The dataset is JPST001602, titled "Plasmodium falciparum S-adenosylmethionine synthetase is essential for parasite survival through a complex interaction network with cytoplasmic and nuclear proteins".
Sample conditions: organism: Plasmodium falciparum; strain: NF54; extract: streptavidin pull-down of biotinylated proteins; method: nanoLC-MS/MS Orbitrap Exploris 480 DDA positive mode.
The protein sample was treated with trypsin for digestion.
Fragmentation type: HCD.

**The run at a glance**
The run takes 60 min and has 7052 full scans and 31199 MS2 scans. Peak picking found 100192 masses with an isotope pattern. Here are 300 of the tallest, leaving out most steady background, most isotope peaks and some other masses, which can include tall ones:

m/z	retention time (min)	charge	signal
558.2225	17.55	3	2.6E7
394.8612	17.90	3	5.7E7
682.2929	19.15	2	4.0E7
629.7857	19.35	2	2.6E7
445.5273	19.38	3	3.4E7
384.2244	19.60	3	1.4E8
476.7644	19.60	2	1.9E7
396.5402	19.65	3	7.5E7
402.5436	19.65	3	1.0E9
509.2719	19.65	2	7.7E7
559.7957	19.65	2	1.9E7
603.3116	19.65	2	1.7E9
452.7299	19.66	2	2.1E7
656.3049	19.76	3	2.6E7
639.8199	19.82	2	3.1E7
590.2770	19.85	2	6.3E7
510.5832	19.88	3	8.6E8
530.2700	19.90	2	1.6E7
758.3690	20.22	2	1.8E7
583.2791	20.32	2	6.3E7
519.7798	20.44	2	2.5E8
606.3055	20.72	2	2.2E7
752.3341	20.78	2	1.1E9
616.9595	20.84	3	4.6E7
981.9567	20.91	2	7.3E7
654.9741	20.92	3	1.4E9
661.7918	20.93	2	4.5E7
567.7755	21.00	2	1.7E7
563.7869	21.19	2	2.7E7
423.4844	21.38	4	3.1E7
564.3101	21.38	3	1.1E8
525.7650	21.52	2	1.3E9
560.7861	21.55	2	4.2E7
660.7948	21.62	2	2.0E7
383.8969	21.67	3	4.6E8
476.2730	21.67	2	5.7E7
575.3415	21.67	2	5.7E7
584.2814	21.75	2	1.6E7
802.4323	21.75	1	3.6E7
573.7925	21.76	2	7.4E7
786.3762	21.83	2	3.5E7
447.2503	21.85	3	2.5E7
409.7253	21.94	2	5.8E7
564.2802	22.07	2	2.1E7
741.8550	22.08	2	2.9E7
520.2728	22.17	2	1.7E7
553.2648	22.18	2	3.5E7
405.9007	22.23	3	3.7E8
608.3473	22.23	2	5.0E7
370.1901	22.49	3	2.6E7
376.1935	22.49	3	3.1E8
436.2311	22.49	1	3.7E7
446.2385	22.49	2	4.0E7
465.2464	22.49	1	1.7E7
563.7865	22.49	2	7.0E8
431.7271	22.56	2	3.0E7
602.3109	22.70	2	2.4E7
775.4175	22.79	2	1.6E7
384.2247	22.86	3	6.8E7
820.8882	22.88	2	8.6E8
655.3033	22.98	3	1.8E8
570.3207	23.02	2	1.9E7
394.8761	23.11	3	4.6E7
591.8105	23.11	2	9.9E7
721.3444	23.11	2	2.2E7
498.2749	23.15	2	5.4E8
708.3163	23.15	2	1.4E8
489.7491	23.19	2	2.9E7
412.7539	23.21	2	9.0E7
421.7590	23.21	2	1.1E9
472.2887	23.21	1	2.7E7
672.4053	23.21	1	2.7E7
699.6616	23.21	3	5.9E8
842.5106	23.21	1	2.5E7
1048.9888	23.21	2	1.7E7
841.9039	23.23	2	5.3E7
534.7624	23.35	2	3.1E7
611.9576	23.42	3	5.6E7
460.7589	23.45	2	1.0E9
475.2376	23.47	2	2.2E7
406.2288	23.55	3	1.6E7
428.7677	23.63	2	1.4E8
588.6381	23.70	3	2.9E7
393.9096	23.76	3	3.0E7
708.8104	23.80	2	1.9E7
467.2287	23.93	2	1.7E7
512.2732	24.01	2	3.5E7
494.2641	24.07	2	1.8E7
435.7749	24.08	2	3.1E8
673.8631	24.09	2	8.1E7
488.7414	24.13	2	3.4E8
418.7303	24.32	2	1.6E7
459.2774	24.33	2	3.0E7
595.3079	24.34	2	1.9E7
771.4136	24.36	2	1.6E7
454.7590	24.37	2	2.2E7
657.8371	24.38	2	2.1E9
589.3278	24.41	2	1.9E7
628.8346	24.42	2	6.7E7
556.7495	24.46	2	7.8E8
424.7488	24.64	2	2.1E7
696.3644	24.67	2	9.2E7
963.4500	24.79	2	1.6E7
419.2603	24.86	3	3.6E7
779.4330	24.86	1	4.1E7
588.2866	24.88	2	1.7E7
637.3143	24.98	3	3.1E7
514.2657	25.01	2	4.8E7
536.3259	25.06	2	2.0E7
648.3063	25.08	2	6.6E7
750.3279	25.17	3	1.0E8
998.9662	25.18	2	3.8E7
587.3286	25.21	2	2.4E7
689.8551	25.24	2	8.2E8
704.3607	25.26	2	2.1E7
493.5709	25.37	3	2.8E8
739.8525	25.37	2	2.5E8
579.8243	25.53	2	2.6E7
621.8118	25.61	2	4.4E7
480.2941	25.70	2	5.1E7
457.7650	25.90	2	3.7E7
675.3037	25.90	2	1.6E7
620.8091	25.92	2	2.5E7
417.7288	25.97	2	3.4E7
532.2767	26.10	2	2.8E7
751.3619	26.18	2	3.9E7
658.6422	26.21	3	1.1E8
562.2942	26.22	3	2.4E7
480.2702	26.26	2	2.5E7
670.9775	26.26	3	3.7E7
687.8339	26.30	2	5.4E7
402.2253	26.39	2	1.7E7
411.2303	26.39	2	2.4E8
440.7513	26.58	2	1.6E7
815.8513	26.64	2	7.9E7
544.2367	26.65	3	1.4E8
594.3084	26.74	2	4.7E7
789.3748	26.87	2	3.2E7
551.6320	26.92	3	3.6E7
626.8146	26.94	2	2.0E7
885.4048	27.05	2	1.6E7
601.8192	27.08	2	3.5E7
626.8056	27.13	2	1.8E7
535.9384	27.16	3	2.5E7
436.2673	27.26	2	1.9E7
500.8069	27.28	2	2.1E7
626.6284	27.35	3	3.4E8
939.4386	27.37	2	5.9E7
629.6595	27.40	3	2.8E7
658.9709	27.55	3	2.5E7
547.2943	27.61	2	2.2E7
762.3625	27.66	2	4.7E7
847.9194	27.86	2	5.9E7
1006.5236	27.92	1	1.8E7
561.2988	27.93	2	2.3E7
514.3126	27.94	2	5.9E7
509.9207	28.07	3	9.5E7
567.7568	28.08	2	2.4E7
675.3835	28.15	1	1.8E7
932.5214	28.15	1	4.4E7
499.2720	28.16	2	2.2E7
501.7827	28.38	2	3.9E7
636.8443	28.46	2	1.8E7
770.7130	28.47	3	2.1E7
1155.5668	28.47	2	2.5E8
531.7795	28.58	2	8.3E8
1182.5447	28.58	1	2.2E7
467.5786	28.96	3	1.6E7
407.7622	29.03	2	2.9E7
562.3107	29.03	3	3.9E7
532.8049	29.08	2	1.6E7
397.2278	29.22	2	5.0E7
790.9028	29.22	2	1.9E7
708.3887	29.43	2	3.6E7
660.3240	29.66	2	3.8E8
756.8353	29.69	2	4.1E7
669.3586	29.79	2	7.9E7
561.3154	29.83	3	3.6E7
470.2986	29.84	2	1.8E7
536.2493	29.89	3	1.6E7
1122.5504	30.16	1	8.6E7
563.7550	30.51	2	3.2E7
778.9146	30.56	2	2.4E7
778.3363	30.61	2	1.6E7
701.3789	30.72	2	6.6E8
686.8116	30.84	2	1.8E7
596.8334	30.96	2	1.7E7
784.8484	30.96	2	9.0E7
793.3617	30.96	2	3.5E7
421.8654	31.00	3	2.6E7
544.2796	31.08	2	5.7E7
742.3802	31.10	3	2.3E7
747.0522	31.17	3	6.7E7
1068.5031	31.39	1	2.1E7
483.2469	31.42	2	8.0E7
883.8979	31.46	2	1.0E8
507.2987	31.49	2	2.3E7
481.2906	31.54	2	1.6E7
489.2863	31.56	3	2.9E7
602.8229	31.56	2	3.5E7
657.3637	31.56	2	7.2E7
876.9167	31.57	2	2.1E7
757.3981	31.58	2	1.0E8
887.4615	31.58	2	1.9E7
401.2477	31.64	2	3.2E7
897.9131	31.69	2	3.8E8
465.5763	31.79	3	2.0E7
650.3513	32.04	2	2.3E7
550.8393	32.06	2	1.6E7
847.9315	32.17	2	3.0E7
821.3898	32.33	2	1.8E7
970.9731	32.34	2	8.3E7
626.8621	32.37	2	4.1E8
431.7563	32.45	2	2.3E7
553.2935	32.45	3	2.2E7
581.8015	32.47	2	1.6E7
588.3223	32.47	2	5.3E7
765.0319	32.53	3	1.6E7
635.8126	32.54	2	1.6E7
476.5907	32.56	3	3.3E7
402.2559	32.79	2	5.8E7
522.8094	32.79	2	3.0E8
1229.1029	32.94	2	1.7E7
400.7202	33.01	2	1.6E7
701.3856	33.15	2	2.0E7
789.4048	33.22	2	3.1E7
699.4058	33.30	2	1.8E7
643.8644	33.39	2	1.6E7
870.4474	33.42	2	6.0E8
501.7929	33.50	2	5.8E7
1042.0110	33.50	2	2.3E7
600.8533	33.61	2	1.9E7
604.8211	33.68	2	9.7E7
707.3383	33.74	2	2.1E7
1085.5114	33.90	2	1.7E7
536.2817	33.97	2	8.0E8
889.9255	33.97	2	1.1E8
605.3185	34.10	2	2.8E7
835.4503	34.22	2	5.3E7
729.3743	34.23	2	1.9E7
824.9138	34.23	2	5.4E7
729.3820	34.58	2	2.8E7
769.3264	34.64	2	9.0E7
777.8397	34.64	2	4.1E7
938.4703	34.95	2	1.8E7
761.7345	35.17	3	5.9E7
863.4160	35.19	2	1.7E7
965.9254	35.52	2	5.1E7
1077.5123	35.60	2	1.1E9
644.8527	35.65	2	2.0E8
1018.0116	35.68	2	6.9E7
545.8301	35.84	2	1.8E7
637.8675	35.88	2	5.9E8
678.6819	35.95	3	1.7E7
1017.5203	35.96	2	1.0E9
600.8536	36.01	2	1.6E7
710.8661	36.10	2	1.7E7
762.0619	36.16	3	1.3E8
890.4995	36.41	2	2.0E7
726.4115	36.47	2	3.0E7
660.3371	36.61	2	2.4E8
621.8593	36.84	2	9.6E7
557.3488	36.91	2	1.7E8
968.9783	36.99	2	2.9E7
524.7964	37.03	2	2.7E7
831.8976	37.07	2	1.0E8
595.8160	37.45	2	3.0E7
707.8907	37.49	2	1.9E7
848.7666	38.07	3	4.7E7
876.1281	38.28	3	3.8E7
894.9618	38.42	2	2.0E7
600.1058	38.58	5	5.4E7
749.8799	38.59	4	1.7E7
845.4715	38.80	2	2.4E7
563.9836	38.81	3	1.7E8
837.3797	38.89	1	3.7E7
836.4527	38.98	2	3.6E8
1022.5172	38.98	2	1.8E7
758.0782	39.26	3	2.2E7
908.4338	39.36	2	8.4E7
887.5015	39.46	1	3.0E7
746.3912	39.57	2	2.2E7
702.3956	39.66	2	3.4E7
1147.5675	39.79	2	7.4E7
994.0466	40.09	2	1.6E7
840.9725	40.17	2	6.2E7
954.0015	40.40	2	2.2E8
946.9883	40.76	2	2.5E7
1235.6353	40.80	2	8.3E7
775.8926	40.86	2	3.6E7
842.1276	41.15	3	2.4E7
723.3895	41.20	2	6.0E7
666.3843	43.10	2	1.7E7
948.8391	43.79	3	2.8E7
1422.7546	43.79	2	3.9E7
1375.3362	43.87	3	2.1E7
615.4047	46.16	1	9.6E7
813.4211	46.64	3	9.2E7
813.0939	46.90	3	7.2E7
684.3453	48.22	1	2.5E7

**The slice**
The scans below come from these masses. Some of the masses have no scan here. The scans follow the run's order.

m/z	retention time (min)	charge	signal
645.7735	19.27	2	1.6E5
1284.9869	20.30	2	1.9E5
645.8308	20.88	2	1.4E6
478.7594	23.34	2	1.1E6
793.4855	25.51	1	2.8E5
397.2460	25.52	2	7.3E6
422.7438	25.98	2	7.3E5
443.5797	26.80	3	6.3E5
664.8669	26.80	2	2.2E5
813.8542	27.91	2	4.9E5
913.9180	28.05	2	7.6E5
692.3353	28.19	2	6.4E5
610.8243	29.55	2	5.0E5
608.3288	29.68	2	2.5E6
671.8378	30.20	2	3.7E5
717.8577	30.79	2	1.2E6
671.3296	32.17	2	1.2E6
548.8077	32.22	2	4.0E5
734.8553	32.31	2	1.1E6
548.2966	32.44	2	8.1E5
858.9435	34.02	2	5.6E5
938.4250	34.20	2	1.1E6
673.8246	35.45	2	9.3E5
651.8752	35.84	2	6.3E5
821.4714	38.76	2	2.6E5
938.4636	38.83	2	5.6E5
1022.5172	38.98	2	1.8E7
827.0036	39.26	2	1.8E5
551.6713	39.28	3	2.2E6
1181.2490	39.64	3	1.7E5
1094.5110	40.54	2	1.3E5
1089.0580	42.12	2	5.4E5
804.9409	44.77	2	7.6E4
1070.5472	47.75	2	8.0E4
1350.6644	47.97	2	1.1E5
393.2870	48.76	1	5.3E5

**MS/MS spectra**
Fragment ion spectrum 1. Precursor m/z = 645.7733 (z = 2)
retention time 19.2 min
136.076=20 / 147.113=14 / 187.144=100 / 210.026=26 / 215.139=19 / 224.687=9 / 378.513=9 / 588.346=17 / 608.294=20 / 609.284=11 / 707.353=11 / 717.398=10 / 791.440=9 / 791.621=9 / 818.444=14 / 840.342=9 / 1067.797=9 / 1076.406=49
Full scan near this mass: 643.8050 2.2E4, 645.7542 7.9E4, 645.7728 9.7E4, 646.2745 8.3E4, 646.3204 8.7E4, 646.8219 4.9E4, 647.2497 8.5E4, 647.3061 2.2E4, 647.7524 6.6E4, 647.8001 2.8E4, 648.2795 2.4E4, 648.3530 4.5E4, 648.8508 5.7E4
Best hit: TIC[Carbamidomethyl]TM[Oxidation]DEYNK
Posterior probability: 0.45
Marked peaks: y(1)+ +K 147.113; y(8)+ 1076.406; b(2)+ +TI 215.139; a(2)+ 187.144; imm. Y 136.076

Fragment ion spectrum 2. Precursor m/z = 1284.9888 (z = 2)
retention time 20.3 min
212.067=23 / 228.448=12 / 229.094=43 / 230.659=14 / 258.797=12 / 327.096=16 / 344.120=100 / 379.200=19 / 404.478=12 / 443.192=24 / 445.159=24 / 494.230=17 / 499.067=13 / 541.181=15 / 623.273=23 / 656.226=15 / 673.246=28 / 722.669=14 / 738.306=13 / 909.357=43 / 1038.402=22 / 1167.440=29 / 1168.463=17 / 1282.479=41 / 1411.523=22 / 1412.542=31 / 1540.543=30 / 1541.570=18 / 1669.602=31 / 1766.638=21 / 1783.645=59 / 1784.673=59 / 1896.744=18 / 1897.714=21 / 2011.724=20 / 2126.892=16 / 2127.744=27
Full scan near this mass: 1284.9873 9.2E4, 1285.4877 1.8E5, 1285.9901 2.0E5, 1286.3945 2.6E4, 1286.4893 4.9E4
Best hit: NNDVDDINEEEDEEGNDEDTMK
Posterior probability: 0.99
Marked peaks: y(3)+ +TMK 379.200; y(4)+ +D 494.230; y(5)+ +E 623.273; y(6)+ +D 738.306; y(8)+ +GN 909.357; y(9)+ +E 1038.402; y(10)+ +E 1167.440; y(11)+ +D 1282.479; y(12)+ +E 1411.523; y(13)+ +E 1540.543; y(14)+ +E 1669.602; y(15)+ +N 1783.645; y(16)+ +I 1896.744; y(17)+ +D 2011.724; b(2)+ +NN 229.094; b(3)+ +D 344.120; b(4)+ +V 443.192; b(6)+ +DD 673.246; y(15)-NH3+ 1766.638; b(2)-NH3+ 212.067; b(3)-NH3+ 327.096; b(5)-NH3+ 541.181; b(6)-NH3+ 656.226; int(DVDD) 445.159

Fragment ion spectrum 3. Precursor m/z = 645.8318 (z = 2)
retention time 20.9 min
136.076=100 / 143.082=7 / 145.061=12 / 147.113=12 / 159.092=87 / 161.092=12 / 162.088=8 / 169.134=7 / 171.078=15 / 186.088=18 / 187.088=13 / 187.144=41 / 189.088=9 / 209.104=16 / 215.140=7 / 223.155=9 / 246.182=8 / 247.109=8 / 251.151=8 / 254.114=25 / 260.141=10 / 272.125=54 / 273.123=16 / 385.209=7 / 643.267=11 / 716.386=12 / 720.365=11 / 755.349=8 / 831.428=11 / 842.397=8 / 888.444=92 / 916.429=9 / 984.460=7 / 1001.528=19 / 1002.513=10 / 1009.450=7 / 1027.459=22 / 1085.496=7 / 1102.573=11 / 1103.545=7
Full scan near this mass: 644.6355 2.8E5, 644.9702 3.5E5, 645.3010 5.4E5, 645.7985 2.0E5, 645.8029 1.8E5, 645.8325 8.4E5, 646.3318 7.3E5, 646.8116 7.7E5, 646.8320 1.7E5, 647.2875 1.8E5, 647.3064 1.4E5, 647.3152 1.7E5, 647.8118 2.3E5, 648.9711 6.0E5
Best hit: STTIGDENNIVK
Posterior probability: 0.99
Marked peaks: y(1)+ +K 147.113; y(2)+ +V 246.182; y(6)+ 716.386; y(7)+ +D 831.428; y(8)+ +G 888.444; y(9)+ +I 1001.528; y(10)+ +T 1102.573; b(2)+ +ST 189.088; b(2)-H2O+ 171.078; b(3)-H2O+ 272.125; b(4)-H2O+ 385.209; b(10)-H2O+ 1027.459; a(2)+ 161.092

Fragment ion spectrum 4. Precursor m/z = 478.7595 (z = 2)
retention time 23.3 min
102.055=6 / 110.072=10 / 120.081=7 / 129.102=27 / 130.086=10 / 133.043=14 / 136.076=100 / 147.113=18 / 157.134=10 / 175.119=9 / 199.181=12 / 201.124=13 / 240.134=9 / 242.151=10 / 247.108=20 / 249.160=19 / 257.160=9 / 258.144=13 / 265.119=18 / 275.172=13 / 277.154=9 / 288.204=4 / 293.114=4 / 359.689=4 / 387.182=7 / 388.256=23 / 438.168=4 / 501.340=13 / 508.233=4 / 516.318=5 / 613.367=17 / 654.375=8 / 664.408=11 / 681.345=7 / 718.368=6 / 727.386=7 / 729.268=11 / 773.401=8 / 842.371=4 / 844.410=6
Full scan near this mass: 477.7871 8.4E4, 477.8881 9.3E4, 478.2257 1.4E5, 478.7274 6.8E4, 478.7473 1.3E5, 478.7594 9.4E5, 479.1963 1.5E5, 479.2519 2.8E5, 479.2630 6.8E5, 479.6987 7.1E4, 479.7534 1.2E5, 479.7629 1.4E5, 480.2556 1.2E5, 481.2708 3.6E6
Best hit: EYYIIQK
Posterior probability: 0.99
Marked peaks: y(1)+ +K 147.113; y(2)+ +Q 275.172; y(3)+ +I 388.256; y(4)+ +I 501.340; y(5)+ +Y 664.408; b(2)+ +EY 293.114; y(1)-H2O+ 129.102; y(1)-NH3+ 130.086; y(2)-H2O+ 257.160; y(2)-NH3+ 258.144; b(3)-H2O+ 438.168; a(1)+ 102.055; a(2)+ 265.119; int(IQ) 242.151; int(YI-CO) 249.160; int(YI) 277.154; imm. Y 136.076

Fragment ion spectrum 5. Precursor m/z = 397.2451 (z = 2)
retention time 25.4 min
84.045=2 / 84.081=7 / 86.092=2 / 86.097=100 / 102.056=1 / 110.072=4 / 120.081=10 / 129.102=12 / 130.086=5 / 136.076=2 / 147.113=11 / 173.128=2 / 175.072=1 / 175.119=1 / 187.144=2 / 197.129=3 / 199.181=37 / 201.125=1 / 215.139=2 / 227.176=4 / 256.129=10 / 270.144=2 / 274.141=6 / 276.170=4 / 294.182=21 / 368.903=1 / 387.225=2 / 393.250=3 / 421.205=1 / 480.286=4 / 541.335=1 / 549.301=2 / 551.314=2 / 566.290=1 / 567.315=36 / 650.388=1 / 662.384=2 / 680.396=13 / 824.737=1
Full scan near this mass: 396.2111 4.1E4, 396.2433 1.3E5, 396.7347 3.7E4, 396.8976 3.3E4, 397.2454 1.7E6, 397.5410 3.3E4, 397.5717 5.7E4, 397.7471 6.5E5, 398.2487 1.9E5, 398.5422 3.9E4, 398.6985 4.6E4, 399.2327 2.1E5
Best hit: IISSVFK
Posterior probability: 0.98
Marked peaks: y(1)+ +K 147.113; y(2)+ +F 294.182; y(3)+ +V 393.250; y(4)+ +S 480.286; y(5)+ +S 567.315; y(6)+ +I 680.396; b(2)+ +II 227.176; y(1)-H2O+ 129.102; y(1)-NH3+ 130.086; y(2)-H2O+ 276.170; y(5)-H2O+ 549.301; y(6)-H2O+ 662.384; a(2)+ 199.181; int(IS-CO) 173.128; int(SS) 175.072; int(IS) 201.125; int(SSV-H2O) 256.129; int(SSV) 274.141; int(ISSV) 387.225; imm. K-NH3 84.081; imm. L/I 86.097; imm. F 120.081

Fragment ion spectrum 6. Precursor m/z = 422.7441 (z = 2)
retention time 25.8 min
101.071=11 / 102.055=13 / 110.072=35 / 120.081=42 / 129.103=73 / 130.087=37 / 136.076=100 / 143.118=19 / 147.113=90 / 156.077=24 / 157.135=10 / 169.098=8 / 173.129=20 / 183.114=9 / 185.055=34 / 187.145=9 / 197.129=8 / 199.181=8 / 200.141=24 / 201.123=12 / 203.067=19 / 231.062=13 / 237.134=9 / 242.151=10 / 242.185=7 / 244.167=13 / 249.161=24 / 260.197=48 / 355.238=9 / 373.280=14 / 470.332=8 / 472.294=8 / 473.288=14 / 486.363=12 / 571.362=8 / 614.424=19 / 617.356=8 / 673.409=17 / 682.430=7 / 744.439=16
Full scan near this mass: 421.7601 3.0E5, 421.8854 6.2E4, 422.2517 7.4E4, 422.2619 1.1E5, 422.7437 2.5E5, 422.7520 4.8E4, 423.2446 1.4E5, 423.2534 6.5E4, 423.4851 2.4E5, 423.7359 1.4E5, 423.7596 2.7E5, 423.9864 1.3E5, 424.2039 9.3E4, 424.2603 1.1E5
Best hit: DDGALLIK
Posterior probability: 0.90
Marked peaks: y(1)+ +K 147.113; y(2)+ +I 260.197; y(3)+ +L 373.280; y(4)+ +L 486.363; y(6)+ +GA 614.424; b(2)+ +DD 231.062; y(1)-H2O+ 129.103; y(1)-NH3+ 130.087; y(2)-H2O+ 242.185; a(2)+ 203.067; int(GAL) 242.151

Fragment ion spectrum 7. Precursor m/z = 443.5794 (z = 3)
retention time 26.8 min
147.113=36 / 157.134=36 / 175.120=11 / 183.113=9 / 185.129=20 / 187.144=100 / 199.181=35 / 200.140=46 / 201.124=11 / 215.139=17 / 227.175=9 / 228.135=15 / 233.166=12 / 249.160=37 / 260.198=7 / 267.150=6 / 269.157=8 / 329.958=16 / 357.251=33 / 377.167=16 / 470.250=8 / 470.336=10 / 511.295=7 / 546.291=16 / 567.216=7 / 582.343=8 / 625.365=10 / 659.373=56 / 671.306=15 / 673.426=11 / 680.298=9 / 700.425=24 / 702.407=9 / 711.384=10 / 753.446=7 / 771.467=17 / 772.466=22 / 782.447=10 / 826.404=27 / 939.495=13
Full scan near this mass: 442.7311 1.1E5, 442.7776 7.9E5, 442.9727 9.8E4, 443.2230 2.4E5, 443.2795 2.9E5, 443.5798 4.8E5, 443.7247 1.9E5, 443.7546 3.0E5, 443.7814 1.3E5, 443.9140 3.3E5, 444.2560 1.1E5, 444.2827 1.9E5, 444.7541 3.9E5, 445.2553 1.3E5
Best hit: YIILDEAHNIK
Posterior probability: 0.99
Marked peaks: y(1)+ +K 147.113; y(2)+ +I 260.198; y(4)+ +HN 511.295; y(5)+ +A 582.343; y(6)+ +E 711.384; y(7)+ +D 826.404; y(8)+ +L 939.495; y(8)++ 470.250; a(2)+ 249.160

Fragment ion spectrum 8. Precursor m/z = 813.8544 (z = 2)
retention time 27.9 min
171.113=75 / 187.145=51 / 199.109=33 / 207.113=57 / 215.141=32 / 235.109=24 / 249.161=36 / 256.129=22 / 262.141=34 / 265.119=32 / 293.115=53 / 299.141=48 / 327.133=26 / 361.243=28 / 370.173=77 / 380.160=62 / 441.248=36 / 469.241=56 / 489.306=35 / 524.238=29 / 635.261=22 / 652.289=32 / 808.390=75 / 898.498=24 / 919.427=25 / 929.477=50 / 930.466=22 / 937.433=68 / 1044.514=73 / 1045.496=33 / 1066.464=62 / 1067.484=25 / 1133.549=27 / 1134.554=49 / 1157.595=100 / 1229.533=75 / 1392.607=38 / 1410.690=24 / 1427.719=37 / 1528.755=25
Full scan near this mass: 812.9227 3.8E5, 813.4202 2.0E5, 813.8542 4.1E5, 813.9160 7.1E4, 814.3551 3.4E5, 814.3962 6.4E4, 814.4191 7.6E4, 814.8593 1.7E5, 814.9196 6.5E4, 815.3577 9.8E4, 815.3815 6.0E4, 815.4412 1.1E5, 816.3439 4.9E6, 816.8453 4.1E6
Best hit: FSYYEEGVQFDDK
Posterior probability: 0.99
Marked peaks: y(2)+ +DK 262.141; y(4)+ +FD 524.238; y(5)+ +Q 652.289; y(7)+ +GV 808.390; y(8)+ +E 937.433; y(9)+ +E 1066.464; y(10)+ +Y 1229.533; y(11)+ +Y 1392.607; b(2)+ +FS 235.109; y(8)-H2O+ 919.427; b(3)-H2O+ 380.160; a(2)+ 207.113; a(3)+ 370.173

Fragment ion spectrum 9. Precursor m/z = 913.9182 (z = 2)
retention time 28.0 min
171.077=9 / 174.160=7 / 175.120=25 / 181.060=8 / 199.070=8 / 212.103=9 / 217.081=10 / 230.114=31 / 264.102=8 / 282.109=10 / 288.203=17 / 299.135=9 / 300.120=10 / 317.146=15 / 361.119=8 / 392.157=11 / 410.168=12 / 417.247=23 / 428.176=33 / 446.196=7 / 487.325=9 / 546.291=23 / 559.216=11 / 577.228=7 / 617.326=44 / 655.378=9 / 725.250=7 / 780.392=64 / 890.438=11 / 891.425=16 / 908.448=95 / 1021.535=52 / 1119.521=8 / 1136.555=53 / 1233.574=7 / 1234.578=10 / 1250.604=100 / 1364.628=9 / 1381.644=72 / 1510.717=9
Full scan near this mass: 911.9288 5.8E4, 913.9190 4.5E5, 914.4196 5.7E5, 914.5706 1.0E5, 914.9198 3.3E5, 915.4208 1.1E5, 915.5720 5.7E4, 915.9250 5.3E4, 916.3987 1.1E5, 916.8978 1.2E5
Best hit: ESTQMNDIQYAEELR
Posterior probability: 0.99
Marked peaks: y(1)+ +R 175.120; y(2)+ +L 288.203; y(3)+ +E 417.247; y(4)+ +E 546.291; y(5)+ +A 617.326; y(6)+ +Y 780.392; y(7)+ +Q 908.448; y(8)+ +I 1021.535; y(9)+ +D 1136.555; y(10)+ +N 1250.604; y(11)+ +M 1381.644; b(2)+ +ES 217.081; b(4)+ +TQ 446.196; b(5)+ +M 577.228; y(7)-H2O+ 890.438; y(7)-NH3+ 891.425; y(9)-NH3+ 1119.521; y(10)-NH3+ 1233.574; y(11)-NH3+ 1364.628; b(2)-H2O+ 199.070; b(3)-H2O+ 300.120; b(4)-H2O+ 428.176; b(5)-H2O+ 559.216; int(TQ-H2O) 212.103; int(TQ) 230.114; int(STQ-H2O) 299.135; int(STQ) 317.146; int(MND) 361.119; y(10)-NH3+ 13C 1234.578

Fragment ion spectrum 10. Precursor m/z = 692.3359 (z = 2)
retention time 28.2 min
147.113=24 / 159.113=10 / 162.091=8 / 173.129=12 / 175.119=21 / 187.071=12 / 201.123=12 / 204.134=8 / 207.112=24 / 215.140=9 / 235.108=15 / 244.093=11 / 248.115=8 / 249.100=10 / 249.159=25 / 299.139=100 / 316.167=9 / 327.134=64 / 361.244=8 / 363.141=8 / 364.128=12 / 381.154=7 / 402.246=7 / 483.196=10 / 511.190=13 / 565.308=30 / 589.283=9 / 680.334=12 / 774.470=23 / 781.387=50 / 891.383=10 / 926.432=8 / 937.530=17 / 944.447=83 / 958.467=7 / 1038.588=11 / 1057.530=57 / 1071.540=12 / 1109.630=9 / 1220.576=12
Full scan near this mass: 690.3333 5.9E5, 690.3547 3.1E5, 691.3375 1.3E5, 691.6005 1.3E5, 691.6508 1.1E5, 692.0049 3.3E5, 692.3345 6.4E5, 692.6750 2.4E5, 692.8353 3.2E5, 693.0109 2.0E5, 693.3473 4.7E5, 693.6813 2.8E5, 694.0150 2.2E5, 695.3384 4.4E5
Best hit: YYIYTDYAGVR
Posterior probability: 0.99
Marked peaks: y(1)+ +R 175.119; y(4)+ +AGV 402.246; y(5)+ +Y 565.308; y(6)+ +D 680.334; y(7)+ +T 781.387; y(8)+ +Y 944.447; y(9)+ +I 1057.530; b(2)+ +YY 327.134; y(8)-H2O+ 926.432; a(2)+ 299.139; int(YA-CO) 207.112; int(YA) 235.108
Likely co-fragmented peptide: IAYHSDTGLLIAAC[Carbamidomethyl]PSEEK, charge 3, m/z 692.34; its peaks: y(1)+ 147.113; y(5)+ 589.283; y(8)+ 891.383; b(9)+ 958.467; b(10)+ 1071.540

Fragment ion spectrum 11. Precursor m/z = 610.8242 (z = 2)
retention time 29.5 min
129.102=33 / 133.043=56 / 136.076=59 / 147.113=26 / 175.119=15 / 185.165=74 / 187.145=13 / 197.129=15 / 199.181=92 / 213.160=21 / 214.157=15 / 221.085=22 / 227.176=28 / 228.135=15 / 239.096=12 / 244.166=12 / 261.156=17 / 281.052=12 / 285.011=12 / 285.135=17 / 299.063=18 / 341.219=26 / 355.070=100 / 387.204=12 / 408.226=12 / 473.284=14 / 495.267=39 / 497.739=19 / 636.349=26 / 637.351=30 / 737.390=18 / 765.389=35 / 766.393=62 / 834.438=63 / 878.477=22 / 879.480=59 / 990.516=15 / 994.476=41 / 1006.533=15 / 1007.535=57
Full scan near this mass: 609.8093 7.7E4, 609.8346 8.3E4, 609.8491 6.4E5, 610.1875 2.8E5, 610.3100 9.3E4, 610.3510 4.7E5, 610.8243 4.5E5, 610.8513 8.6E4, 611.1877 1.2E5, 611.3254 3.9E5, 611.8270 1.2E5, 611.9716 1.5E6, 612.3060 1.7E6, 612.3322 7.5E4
Best hit: LIC[Carbamidomethyl]PSIEFNK
Posterior probability: 0.99
Marked peaks: y(1)+ +K 147.113; y(2)+ +N 261.156; y(3)+ +F 408.226; y(6)+ +SIE 737.390; y(7)+ +P 834.438; y(8)+ +C[Carbamidomethyl] 994.476; y(8)++ 497.739; b(2)+ +LI 227.176; b(3)+ +C[Carbamidomethyl] 387.204; y(1)-H2O+ 129.102; a(2)+ 199.181; imm. C(cam) 133.043
Likely co-fragmented peptide: LVQIEYALNR, charge 2, m/z 609.85; its peaks: y(1)+ 175.119; b(2)+ 213.160; b(3)+ 341.219; y(4)+ 473.284; y(5)+ 636.349; y(6)+ 765.389; y(7)+ 878.477; y(8)+ 1006.533

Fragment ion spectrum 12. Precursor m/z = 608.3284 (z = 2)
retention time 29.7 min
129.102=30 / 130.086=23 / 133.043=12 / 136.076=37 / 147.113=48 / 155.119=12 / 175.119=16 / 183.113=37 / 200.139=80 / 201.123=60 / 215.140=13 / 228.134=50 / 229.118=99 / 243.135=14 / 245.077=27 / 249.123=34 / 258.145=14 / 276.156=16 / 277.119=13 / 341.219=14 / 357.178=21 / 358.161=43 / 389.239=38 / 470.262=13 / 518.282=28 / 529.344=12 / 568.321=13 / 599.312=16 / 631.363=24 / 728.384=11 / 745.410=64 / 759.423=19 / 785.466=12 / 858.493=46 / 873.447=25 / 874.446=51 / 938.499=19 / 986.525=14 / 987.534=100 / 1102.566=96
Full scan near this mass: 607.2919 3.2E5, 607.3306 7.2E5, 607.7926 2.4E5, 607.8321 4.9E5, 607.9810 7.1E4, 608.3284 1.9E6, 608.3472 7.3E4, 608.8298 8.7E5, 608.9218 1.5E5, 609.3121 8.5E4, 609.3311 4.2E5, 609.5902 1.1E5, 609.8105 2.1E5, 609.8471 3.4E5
Best hit: IDELNLELEK
Posterior probability: 0.99
Marked peaks: y(1)+ +K 147.113; y(2)+ +E 276.156; y(3)+ +L 389.239; y(4)+ +E 518.282; y(5)+ +L 631.363; y(6)+ +N 745.410; y(7)+ +L 858.493; y(8)+ +E 987.534; y(9)+ +D 1102.566; b(2)+ +ID 229.118; b(3)+ +E 358.161; y(1)-H2O+ 129.102; y(1)-NH3+ 130.086; y(2)-H2O+ 258.145; y(6)-NH3+ 728.384; a(2)+ 201.123; int(EL-CO) 215.140; int(EL) 243.135; int(DE) 245.077; int(ELN) 357.178; int(ELNL) 470.262
Likely co-fragmented peptide: NLIDNDILQR, charge 2, m/z 607.33; its peaks: y(1)+ 175.119; b(2)+ 228.134; b(3)+ 341.219; y(4)+ 529.344; y(7)+ 873.447; y(8)+ 986.525

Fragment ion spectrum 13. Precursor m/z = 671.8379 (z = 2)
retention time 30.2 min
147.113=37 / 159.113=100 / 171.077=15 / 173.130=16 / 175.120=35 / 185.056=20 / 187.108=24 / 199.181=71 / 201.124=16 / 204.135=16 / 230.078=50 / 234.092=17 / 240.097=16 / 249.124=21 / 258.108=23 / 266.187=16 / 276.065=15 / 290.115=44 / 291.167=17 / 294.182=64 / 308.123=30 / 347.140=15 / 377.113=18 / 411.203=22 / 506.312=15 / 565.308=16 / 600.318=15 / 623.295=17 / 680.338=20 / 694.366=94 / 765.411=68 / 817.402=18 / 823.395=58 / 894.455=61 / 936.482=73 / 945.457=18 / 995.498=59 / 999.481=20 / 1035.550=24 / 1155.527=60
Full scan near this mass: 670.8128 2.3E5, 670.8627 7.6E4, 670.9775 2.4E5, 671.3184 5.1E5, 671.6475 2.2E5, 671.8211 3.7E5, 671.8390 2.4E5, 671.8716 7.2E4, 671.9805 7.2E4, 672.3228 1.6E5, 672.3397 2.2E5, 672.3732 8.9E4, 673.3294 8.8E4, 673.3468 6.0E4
Best hit: GSYVIEELYNR
Posterior probability: 0.99
Marked peaks: y(1)+ +R 175.120; y(4)+ +LYN 565.308; y(6)+ +EE 823.395; y(7)+ +I 936.482; y(8)+ +V 1035.550; b(3)+ +GSY 308.123; b(3)-H2O+ 290.115
Likely co-fragmented peptide: IIC[Carbamidomethyl]DTYGGWGAHGGGAFSGK, charge 3, m/z 670.98; its peaks: y(1)+ 147.113; y(2)+ 204.135; y(3)+ 291.167; y(8)+ 680.338; y(9)+ 817.402; y(11)+ 945.457

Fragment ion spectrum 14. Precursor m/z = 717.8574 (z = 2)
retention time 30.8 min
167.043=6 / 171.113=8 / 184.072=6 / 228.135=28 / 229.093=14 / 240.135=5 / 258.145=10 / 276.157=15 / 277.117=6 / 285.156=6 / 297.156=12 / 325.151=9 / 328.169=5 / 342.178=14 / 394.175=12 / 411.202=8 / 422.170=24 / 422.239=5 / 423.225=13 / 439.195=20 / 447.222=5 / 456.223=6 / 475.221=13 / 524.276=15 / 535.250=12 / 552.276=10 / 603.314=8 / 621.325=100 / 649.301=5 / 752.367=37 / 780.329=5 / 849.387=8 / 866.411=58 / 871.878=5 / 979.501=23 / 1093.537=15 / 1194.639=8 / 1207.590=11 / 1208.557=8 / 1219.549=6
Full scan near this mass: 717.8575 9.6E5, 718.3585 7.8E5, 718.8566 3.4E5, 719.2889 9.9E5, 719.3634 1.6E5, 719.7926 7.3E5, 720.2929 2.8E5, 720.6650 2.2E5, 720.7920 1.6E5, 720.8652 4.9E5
Best hit: GGLNNLNMPTFEK
Posterior probability: 0.99
Marked peaks: y(2)+ +EK 276.157; y(3)+ +F 423.225; y(4)+ +T 524.276; y(5)+ +P 621.325; y(6)+ +M 752.367; y(7)+ +N 866.411; y(8)+ +L 979.501; y(9)+ +N 1093.537; y(10)+ +N 1207.590; b(3)+ +GGL 228.135; b(4)+ +N 342.178; b(5)+ +N 456.223; y(2)-H2O+ 258.145; y(5)-H2O+ 603.314; y(7)-NH3+ 849.387; b(4)-NH3+ 325.151; b(5)-NH3+ 439.195; b(6)-NH3+ 552.276; int(GL) 171.113; int(NN) 229.093; int(FE) 277.117; int(GLN) 285.156; int(PTFE) 475.221

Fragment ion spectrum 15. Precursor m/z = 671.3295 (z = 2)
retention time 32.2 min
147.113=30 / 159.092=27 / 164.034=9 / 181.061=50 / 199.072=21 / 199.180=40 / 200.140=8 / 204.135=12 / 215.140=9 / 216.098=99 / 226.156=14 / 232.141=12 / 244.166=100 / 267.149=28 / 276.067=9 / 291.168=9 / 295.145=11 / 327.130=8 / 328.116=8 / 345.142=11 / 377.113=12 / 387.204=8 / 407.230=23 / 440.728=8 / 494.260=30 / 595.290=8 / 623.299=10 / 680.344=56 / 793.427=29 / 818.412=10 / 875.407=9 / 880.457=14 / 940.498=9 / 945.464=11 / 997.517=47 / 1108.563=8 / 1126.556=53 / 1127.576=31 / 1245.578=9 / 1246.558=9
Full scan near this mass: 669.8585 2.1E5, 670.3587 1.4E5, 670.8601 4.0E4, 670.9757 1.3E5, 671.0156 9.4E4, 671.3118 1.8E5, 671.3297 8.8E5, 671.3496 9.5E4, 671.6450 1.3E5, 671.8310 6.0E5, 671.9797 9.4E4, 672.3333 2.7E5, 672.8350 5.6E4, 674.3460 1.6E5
Best hit: SQEGFIWSYPK
Posterior probability: 0.99
Marked peaks: y(1)+ +K 147.113; y(2)+ +P 244.166; y(3)+ +Y 407.230; y(4)+ +S 494.260; y(5)+ +W 680.344; y(6)+ +I 793.427; y(7)+ +F 940.498; y(8)+ +G 997.517; y(9)+ +E 1126.556; b(2)+ +SQ 216.098; b(3)+ +E 345.142; y(2)-H2O+ 226.156; b(2)-NH3+ 199.072; b(3)-H2O+ 327.130; b(3)-NH3+ 328.116; int(IWS) 387.204; imm. W 159.092

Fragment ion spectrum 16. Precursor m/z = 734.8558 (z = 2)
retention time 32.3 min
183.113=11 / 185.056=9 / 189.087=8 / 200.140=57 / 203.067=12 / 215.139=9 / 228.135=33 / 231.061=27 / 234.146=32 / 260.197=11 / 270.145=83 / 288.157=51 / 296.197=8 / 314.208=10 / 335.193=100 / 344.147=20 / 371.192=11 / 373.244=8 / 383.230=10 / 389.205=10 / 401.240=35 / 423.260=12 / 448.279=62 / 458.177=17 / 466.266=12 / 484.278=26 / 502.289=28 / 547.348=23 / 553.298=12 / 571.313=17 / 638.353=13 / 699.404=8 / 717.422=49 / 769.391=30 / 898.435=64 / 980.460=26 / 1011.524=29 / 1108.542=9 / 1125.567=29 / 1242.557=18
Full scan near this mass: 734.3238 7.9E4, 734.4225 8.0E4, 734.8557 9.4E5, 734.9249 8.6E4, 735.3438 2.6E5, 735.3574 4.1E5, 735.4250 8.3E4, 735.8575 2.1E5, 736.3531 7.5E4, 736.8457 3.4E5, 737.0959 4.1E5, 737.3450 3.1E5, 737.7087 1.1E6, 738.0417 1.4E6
Best hit: DDLNIEMNTYLK
Posterior probability: 0.99
Marked peaks: y(2)+ +LK 260.197; y(3)+ +Y 423.260; y(5)+ +NT 638.353; y(6)+ +M 769.391; y(7)+ +E 898.435; y(8)+ +I 1011.524; y(9)+ +N 1125.567; b(2)+ +DD 231.061; b(3)+ +L 344.147; y(9)-NH3+ 1108.542; a(2)+ 203.067

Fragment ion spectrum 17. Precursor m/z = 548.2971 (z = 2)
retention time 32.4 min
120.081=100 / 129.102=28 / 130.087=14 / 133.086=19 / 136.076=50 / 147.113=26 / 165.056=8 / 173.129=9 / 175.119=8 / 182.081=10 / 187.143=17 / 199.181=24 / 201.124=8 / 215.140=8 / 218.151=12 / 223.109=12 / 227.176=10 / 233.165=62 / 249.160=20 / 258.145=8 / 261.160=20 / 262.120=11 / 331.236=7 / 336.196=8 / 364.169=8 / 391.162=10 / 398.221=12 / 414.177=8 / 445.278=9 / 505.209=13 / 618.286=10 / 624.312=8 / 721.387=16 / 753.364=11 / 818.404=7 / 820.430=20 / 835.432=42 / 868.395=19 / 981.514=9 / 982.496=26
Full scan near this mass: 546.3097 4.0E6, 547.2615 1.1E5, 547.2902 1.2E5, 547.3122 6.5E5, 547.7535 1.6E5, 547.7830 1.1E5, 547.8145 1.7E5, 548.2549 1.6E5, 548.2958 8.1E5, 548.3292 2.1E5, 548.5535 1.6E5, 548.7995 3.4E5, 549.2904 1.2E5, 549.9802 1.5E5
Best hit: IFNFENIAK
Posterior probability: 0.99
Marked peaks: y(1)+ +K 147.113; y(2)+ +A 218.151; y(3)+ +I 331.236; y(4)+ +N 445.278; y(6)+ +FE 721.387; y(7)+ +N 835.432; y(8)+ +F 982.496; b(2)+ +IF 261.160; y(1)-H2O+ 129.102; y(1)-NH3+ 130.087; y(2)-NH3+ 201.124; y(7)-NH3+ 818.404; a(2)+ 233.165; int(FN) 262.120; int(NFE) 391.162; int(NFEN) 505.209; imm. F 120.081

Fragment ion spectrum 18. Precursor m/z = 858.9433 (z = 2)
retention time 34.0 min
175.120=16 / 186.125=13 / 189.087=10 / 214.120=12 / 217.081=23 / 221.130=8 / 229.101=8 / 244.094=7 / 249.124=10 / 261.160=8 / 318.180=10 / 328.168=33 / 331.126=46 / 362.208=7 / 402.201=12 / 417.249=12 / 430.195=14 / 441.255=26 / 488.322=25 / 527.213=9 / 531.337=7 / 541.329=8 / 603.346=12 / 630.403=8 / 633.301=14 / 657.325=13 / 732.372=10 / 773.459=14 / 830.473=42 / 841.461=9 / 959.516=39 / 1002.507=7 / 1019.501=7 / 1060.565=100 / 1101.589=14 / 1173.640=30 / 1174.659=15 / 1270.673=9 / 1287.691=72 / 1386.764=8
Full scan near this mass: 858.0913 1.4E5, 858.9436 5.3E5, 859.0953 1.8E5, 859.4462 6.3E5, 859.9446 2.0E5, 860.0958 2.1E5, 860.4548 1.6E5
Best hit: SENVNLTEGGIDSLIR
Posterior probability: 0.99
Marked peaks: y(1)+ +R 175.120; y(4)+ +SLI 488.322; y(5)+ +D 603.346; y(7)+ +GI 773.459; y(8)+ +G 830.473; y(9)+ +E 959.516; y(10)+ +T 1060.565; y(11)+ +L 1173.640; y(12)+ +N 1287.691; y(13)+ +V 1386.764; b(2)+ +SE 217.081; b(3)+ +N 331.126; b(4)+ +V 430.195; b(6)+ +NL 657.325; y(12)-NH3+ 1270.673; b(5)-NH3+ 527.213; a(2)+ 189.087; a(4)+ 402.201; int(NV-CO) 186.125; int(NV) 214.120; int(EN) 244.094

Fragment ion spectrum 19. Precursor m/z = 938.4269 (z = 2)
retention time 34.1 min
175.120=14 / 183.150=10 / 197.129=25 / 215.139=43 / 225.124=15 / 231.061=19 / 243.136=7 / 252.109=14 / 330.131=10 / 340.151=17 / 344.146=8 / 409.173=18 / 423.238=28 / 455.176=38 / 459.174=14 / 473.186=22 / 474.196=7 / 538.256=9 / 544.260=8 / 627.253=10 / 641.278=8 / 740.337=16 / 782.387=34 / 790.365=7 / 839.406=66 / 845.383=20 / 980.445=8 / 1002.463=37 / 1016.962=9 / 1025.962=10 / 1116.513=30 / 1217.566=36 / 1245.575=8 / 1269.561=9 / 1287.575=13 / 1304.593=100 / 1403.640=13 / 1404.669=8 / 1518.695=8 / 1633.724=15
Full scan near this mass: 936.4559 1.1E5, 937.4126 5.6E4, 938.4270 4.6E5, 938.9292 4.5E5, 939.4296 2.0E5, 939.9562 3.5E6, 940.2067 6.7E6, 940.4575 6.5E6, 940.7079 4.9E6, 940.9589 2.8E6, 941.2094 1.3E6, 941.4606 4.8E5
Best hit: EIDDVSTNYGPFDFTR
Posterior probability: 0.99
Marked peaks: y(1)+ +R 175.120; y(3)+ +FT 423.238; y(4)+ +D 538.256; y(6)+ +PF 782.387; y(7)+ +G 839.406; y(8)+ +Y 1002.463; y(9)+ +N 1116.513; y(10)+ +T 1217.566; y(11)+ +S 1304.593; y(12)+ +V 1403.640; y(13)+ +D 1518.695; y(14)+ +D 1633.724; b(2)+ +EI 243.136; b(4)+ +DD 473.186; y(11)-NH3+ 1287.575; b(2)-H2O+ 225.124; b(3)-H2O+ 340.151; b(4)-H2O+ 455.176; b(6)-H2O+ 641.278; a(2)+ 215.139; int(DD) 231.061; int(DDV) 330.131; int(IDD) 344.146

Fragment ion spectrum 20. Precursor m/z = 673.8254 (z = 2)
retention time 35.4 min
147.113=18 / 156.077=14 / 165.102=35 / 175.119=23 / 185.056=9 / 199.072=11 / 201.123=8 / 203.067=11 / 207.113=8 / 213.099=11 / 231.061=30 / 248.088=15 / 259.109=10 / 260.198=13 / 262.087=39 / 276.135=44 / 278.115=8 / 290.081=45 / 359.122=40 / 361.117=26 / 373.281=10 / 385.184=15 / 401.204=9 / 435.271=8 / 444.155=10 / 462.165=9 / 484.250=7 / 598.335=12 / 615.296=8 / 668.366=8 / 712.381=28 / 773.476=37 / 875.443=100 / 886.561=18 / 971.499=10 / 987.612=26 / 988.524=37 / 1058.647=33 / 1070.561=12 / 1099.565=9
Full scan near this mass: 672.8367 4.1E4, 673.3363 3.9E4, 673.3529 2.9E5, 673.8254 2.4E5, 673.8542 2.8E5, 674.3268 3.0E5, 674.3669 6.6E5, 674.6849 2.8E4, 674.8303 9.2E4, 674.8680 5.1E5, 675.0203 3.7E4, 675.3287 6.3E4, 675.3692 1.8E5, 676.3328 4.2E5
Best hit: DDQIYNYFLR
Posterior probability: 0.99
Marked peaks: y(1)+ +R 175.119; y(3)+ +FL 435.271; y(4)+ +Y 598.335; y(5)+ +N 712.381; y(6)+ +Y 875.443; y(7)+ +I 988.524; b(2)+ +DD 231.061; b(3)+ +Q 359.122; y(7)-NH3+ 971.499; y(8)-NH3+ 1099.565; a(2)+ 203.067

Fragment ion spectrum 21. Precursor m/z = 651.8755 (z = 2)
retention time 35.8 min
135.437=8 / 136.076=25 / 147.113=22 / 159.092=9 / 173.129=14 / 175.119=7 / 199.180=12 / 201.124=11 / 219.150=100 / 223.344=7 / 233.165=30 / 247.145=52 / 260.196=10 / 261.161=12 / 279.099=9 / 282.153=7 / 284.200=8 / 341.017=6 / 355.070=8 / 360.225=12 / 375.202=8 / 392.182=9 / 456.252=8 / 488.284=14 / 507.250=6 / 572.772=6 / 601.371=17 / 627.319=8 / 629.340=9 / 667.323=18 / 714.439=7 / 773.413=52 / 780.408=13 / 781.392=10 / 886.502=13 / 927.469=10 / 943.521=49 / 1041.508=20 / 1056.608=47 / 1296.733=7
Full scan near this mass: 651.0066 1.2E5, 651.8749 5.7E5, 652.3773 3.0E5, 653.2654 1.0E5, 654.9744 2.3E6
Best hit: FVLGLGDIQNVK
Posterior probability: 0.99
Marked peaks: y(1)+ +K 147.113; y(4)+ +QNV 488.284; y(5)+ +I 601.371; y(7)+ +GD 773.413; y(8)+ +L 886.502; y(10)+ +LG 1056.608; b(2)+ +FV 247.145; b(3)+ +L 360.225; b(9)+ 943.521; a(2)+ 219.150; int(LGL) 284.200

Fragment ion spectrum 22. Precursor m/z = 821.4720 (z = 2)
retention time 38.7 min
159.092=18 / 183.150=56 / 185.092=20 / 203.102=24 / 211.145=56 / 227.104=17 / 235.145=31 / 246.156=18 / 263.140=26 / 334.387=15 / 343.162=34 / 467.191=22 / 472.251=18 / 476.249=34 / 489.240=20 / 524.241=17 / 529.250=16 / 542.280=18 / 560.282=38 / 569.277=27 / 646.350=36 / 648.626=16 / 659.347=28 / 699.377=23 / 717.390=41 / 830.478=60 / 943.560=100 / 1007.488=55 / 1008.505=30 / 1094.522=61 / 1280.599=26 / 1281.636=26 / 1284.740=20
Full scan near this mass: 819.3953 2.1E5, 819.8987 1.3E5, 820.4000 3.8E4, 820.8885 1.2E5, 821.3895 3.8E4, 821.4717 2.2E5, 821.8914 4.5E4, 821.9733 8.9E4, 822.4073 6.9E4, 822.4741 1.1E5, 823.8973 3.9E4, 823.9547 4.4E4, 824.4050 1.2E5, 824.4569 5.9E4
Best hit: PLFNNIIIAGINSQK
Posterior probability: 0.99
Marked peaks: y(4)+ 476.249; y(6)+ +GI 646.350; y(7)+ +A 717.390; y(8)+ +I 830.478; y(9)+ +I 943.560; y(12)+ +NNI 1284.740; b(2)+ +PL 211.145; b(4)+ +FN 472.251; b(6)+ +NI 699.377; b(5)-NH3+ 569.277; a(2)+ 183.150

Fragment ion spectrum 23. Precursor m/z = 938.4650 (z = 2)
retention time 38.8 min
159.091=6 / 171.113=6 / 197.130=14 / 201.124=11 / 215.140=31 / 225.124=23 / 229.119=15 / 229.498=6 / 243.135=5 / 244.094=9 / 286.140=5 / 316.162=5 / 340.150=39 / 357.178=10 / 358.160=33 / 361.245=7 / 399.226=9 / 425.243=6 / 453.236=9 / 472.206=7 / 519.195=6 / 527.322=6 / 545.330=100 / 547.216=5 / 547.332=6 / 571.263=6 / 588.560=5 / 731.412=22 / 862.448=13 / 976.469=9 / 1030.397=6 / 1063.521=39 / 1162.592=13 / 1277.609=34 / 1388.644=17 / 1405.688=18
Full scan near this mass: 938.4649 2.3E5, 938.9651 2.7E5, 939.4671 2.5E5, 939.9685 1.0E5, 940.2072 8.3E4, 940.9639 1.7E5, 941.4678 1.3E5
Best hit: EIDLQDVSNMWPSTIK
Posterior probability: 0.99
Marked peaks: y(3)+ +TIK 361.245; y(5)+ +PS 545.330; y(6)+ +W 731.412; y(7)+ +M 862.448; y(9)+ +SN 1063.521; y(10)+ +V 1162.592; y(11)+ +D 1277.609; y(12)+ +Q 1405.688; b(2)+ +EI 243.135; b(3)+ +D 358.160; y(5)-H2O+ 527.322; y(12)-NH3+ 1388.644; b(2)-H2O+ 225.124; b(3)-H2O+ 340.150; b(4)-H2O+ 453.236; a(2)+ 215.140; int(ID-CO) 201.124; int(ID) 229.119; int(QD) 244.094; int(PST) 286.140; int(DLQ) 357.178; int(PSTI) 399.226; int(DLQD) 472.206; imm. W 159.091

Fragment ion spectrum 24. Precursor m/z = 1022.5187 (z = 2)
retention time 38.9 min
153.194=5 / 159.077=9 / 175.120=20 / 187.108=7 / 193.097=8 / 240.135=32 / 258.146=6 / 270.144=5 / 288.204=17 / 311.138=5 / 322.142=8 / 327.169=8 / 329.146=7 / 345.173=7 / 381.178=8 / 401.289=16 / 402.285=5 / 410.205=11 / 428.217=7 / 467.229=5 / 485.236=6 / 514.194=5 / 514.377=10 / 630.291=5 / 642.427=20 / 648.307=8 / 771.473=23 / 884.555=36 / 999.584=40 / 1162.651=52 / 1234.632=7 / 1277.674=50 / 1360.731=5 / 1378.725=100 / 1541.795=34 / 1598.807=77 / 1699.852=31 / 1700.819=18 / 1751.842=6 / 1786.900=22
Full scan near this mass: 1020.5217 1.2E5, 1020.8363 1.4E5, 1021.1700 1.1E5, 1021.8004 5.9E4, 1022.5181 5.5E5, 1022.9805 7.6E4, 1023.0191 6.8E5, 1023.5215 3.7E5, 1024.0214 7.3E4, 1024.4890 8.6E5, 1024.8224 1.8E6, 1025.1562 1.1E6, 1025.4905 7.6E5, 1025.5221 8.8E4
Best hit: GTVSTGYTDYDLEQIILR
Posterior probability: 0.99
Marked peaks: y(1)+ +R 175.120; y(2)+ +L 288.204; y(3)+ +I 401.289; y(4)+ +I 514.377; y(5)+ +Q 642.427; y(6)+ +E 771.473; y(7)+ +L 884.555; y(8)+ +D 999.584; y(9)+ +Y 1162.651; y(10)+ +D 1277.674; y(11)+ +T 1378.725; y(12)+ +Y 1541.795; y(13)+ +G 1598.807; y(14)+ +T 1699.852; y(15)+ +S 1786.900; b(2)+ +GT 159.077; b(3)+ +V 258.146; b(4)+ +S 345.173; y(11)-H2O+ 1360.731; b(3)-H2O+ 240.135; b(4)-H2O+ 327.169; b(5)-H2O+ 428.217; b(6)-H2O+ 485.236; b(7)-H2O+ 648.307; int(VS) 187.108; int(TGY) 322.142

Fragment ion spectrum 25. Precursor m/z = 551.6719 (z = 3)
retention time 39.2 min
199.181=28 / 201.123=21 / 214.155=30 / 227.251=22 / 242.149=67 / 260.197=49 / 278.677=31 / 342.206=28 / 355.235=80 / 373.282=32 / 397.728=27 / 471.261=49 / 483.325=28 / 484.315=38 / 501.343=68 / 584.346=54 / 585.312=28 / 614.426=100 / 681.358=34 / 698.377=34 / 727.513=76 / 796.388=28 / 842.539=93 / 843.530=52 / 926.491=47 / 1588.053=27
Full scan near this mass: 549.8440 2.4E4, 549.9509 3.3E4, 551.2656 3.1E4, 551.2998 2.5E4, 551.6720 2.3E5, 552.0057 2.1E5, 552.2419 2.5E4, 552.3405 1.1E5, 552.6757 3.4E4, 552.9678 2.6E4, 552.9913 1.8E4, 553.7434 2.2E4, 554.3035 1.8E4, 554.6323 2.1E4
Best hit: IKDNLNLDLIQIIK
Posterior probability: 0.99
Marked peaks: y(2)+ +IK 260.197; y(3)+ +I 373.282; y(4)+ +Q 501.343; y(5)+ +I 614.426; y(6)+ +L 727.513; y(7)+ +D 842.539; b(4)+ 471.261; b(5)+ +L 584.346; b(6)+ +N 698.377; b(8)+ +LD 926.491; y(4)-NH3+ 484.315; b(6)-NH3+ 681.358; b(7)-NH3++ 397.728; int(IQ-CO) 214.155; int(IQ) 242.149; int(LDL) 342.206; int(LIQ) 355.235

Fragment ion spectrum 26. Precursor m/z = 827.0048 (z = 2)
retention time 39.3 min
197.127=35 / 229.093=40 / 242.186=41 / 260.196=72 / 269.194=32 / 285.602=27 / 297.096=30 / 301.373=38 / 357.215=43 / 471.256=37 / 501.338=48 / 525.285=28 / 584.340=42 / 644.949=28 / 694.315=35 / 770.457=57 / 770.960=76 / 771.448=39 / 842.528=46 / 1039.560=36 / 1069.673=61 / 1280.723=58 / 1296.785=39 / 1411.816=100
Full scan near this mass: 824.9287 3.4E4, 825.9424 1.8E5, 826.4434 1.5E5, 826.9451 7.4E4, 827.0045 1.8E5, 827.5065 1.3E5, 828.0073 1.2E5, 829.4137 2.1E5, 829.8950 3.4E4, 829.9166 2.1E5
The same neutral mass as scan 25, at another charge and at about the same time. The peaks in common include scan 25's b(4)+, b(5)+, y(2)+, y(4)+ and y(7)+.
Best hit: IKDNLNLDLIQIIK
Posterior probability: 0.99
Marked peaks: y(2)+ +IK 260.196; y(4)+ +QI 501.338; y(7)+ +DLI 842.528; y(9)+ +NL 1069.673; y(11)+ +NL 1296.785; y(12)+ +D 1411.816; y(13)++ +K 770.457; b(2)+ +IK 242.186; b(3)+ +D 357.215; b(4)+ +N 471.256; b(5)+ +L 584.340; b(11)+ 1280.723; y(13)++ 13C 770.960

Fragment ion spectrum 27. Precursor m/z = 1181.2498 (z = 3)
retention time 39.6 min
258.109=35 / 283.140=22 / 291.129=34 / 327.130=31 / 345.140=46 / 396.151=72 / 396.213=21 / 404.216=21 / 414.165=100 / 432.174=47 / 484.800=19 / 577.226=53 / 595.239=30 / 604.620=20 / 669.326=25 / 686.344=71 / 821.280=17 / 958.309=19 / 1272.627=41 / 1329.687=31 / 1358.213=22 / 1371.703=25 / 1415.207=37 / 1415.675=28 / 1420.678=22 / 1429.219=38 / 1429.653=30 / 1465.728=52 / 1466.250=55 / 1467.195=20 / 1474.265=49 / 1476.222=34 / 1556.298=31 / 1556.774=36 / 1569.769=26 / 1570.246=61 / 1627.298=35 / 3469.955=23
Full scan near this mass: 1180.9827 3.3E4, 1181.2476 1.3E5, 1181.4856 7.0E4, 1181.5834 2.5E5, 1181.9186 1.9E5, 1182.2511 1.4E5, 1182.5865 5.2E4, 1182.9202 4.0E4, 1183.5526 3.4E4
Best hit: not identified

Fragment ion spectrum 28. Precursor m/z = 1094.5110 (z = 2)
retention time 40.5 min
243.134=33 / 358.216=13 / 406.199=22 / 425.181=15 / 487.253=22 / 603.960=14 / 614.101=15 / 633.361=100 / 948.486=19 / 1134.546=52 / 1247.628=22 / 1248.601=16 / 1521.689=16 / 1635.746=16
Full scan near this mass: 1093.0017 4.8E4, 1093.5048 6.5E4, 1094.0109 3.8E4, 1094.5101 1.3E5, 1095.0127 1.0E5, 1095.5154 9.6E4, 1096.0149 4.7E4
Best hit: LEYFNNC[Carbamidomethyl]IGEWEPFLEK
Posterior probability: 0.99
Marked peaks: y(5)+ 633.361; y(7)+ +WE 948.486; y(9)+ +GE 1134.546; y(10)+ +I 1247.628; y(12)+ +NC[Carbamidomethyl] 1521.689; y(13)+ +N 1635.746; b(2)+ +LE 243.134; b(3)+ +Y 406.199; int(YFN) 425.181; int(EPFL) 487.253

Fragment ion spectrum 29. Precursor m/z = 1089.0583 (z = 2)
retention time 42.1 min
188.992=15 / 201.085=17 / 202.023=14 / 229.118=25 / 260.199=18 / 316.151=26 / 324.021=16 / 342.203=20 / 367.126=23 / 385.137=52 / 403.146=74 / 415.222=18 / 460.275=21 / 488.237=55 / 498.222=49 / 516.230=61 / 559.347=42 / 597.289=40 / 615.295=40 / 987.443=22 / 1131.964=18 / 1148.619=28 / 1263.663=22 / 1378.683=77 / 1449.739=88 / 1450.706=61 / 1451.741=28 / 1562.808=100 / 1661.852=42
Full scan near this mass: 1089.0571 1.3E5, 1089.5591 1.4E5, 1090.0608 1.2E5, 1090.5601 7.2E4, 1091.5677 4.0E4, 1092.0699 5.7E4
Best hit: EASDIVLADDNFNTIVEAIK
Posterior probability: 0.99
Marked peaks: y(2)+ +IK 260.199; y(4)+ +EA 460.275; y(5)+ +V 559.347; y(10)+ 1148.619; y(11)+ +D 1263.663; y(12)+ +D 1378.683; y(13)+ +A 1449.739; y(14)+ +L 1562.808; y(15)+ +V 1661.852; b(2)+ +EA 201.085; b(4)+ +SD 403.146; b(5)+ +I 516.230; b(6)+ +V 615.295; b(4)-H2O+ 385.137; b(5)-H2O+ 498.222; b(6)-H2O+ 597.289; a(5)+ 488.237; int(DI) 229.118; int(SDI) 316.151; int(IVE) 342.203

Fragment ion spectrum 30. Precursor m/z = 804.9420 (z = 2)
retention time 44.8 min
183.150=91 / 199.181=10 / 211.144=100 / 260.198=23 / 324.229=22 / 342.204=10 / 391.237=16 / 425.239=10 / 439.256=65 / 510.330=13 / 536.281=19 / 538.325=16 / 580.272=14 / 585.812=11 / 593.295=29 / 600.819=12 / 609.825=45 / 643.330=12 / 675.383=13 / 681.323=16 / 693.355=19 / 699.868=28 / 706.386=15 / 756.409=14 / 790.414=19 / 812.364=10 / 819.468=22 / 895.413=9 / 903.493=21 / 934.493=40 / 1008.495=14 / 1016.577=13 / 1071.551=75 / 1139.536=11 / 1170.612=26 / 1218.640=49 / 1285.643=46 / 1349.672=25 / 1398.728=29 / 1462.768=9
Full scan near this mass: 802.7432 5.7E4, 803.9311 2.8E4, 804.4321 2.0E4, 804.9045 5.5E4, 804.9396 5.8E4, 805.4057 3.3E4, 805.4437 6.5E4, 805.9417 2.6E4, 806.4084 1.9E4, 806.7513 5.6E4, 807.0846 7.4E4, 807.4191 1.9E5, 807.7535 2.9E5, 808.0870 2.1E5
Best hit: PLIDVHDLISDMIK
Posterior probability: 0.99
Marked peaks: y(2)+ +IK 260.198; y(3)+ +M 391.237; y(5)+ +SD 593.295; y(6)+ +I 706.386; y(7)+ +L 819.468; y(8)+ +D 934.493; y(9)+ +H 1071.551; y(9)++ 536.281; y(10)+ +V 1170.612; y(10)++ 585.812; y(11)+ +D 1285.643; y(11)++ 643.330; y(12)+ +I 1398.728; y(12)++ 699.868; y(13)++ +L 756.409; b(2)+ +PL 211.144; b(3)+ +I 324.229; b(4)+ +D 439.256; b(5)+ +V 538.325; b(6)+ +H 675.383; b(7)+ +D 790.414; b(8)+ +L 903.493; b(9)+ +I 1016.577; b(11)+ +SD 1218.640; b(11)++ 609.825; b(12)+ +M 1349.672; b(13)+ +I 1462.768; b(11)-H2O++ 600.819; a(2)+ 183.150; a(5)+ 510.330; int(LID) 342.204

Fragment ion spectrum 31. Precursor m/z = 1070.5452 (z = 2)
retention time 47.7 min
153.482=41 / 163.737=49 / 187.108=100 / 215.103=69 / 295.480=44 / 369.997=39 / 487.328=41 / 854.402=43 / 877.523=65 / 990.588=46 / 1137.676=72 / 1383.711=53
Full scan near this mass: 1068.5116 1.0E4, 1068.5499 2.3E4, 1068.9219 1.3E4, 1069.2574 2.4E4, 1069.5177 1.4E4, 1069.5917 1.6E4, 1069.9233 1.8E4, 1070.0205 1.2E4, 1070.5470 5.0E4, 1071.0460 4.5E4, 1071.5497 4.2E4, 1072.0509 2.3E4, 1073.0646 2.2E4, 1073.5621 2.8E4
Best hit: DVIDNNSNMFINLYNILK
Posterior probability: 0.90
Marked peaks: y(4)+ 487.328; y(7)+ +NLY 877.523; y(9)+ +FI 1137.676; b(2)+ +DV 215.103; a(2)+ 187.108

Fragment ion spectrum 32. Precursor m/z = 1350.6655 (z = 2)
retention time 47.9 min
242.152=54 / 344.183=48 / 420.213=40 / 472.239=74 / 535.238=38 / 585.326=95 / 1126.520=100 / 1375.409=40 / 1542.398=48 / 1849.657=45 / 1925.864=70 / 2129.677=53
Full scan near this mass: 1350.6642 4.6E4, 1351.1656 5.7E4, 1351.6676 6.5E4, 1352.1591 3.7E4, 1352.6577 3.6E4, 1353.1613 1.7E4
Best hit: TELQLIDITEDGFVSLLYDN[Deamidated]GDTK
Posterior probability: 0.60
Marked peaks: y(4)+ 420.213; y(5)+ +N[Deamidated] 535.238; y(10)+ 1126.520; b(3)+ +TEL 344.183; b(4)+ +Q 472.239; b(5)+ +L 585.326; int(LQ) 242.152

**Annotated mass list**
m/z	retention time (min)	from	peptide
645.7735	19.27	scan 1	TIC[Carbamidomethyl]TM[Oxidation]DEYNK (only a guess)
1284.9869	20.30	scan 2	NNDVDDINEEEDEEGNDEDTMK
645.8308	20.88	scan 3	STTIGDENNIVK
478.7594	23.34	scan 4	EYYIIQK
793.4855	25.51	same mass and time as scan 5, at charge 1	IISSVFK
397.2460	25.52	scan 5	IISSVFK
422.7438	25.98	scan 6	DDGALLIK
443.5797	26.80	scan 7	YIILDEAHNIK
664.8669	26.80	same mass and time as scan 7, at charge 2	YIILDEAHNIK
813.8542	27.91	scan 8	FSYYEEGVQFDDK
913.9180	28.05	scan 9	ESTQMNDIQYAEELR
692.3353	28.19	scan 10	YYIYTDYAGVR
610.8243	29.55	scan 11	LIC[Carbamidomethyl]PSIEFNK
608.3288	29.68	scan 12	IDELNLELEK
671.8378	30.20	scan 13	GSYVIEELYNR
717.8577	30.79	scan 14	GGLNNLNMPTFEK
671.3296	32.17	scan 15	SQEGFIWSYPK
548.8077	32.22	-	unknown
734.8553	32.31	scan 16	DDLNIEMNTYLK
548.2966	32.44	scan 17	IFNFENIAK
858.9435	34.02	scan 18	SENVNLTEGGIDSLIR
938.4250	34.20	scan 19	EIDDVSTNYGPFDFTR
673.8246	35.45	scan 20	DDQIYNYFLR
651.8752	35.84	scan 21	FVLGLGDIQNVK
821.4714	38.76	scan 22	PLFNNIIIAGINSQK
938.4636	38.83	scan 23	EIDLQDVSNMWPSTIK
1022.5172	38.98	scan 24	GTVSTGYTDYDLEQIILR
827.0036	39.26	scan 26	IKDNLNLDLIQIIK
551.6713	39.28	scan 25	IKDNLNLDLIQIIK
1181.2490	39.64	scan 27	unknown
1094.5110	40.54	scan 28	LEYFNNC[Carbamidomethyl]IGEWEPFLEK
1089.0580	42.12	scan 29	EASDIVLADDNFNTIVEAIK
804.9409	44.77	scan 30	PLIDVHDLISDMIK
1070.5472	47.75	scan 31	DVIDNNSNMFINLYNILK
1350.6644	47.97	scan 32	TELQLIDITEDGFVSLLYDN[Deamidated]GDTK (uncertain)
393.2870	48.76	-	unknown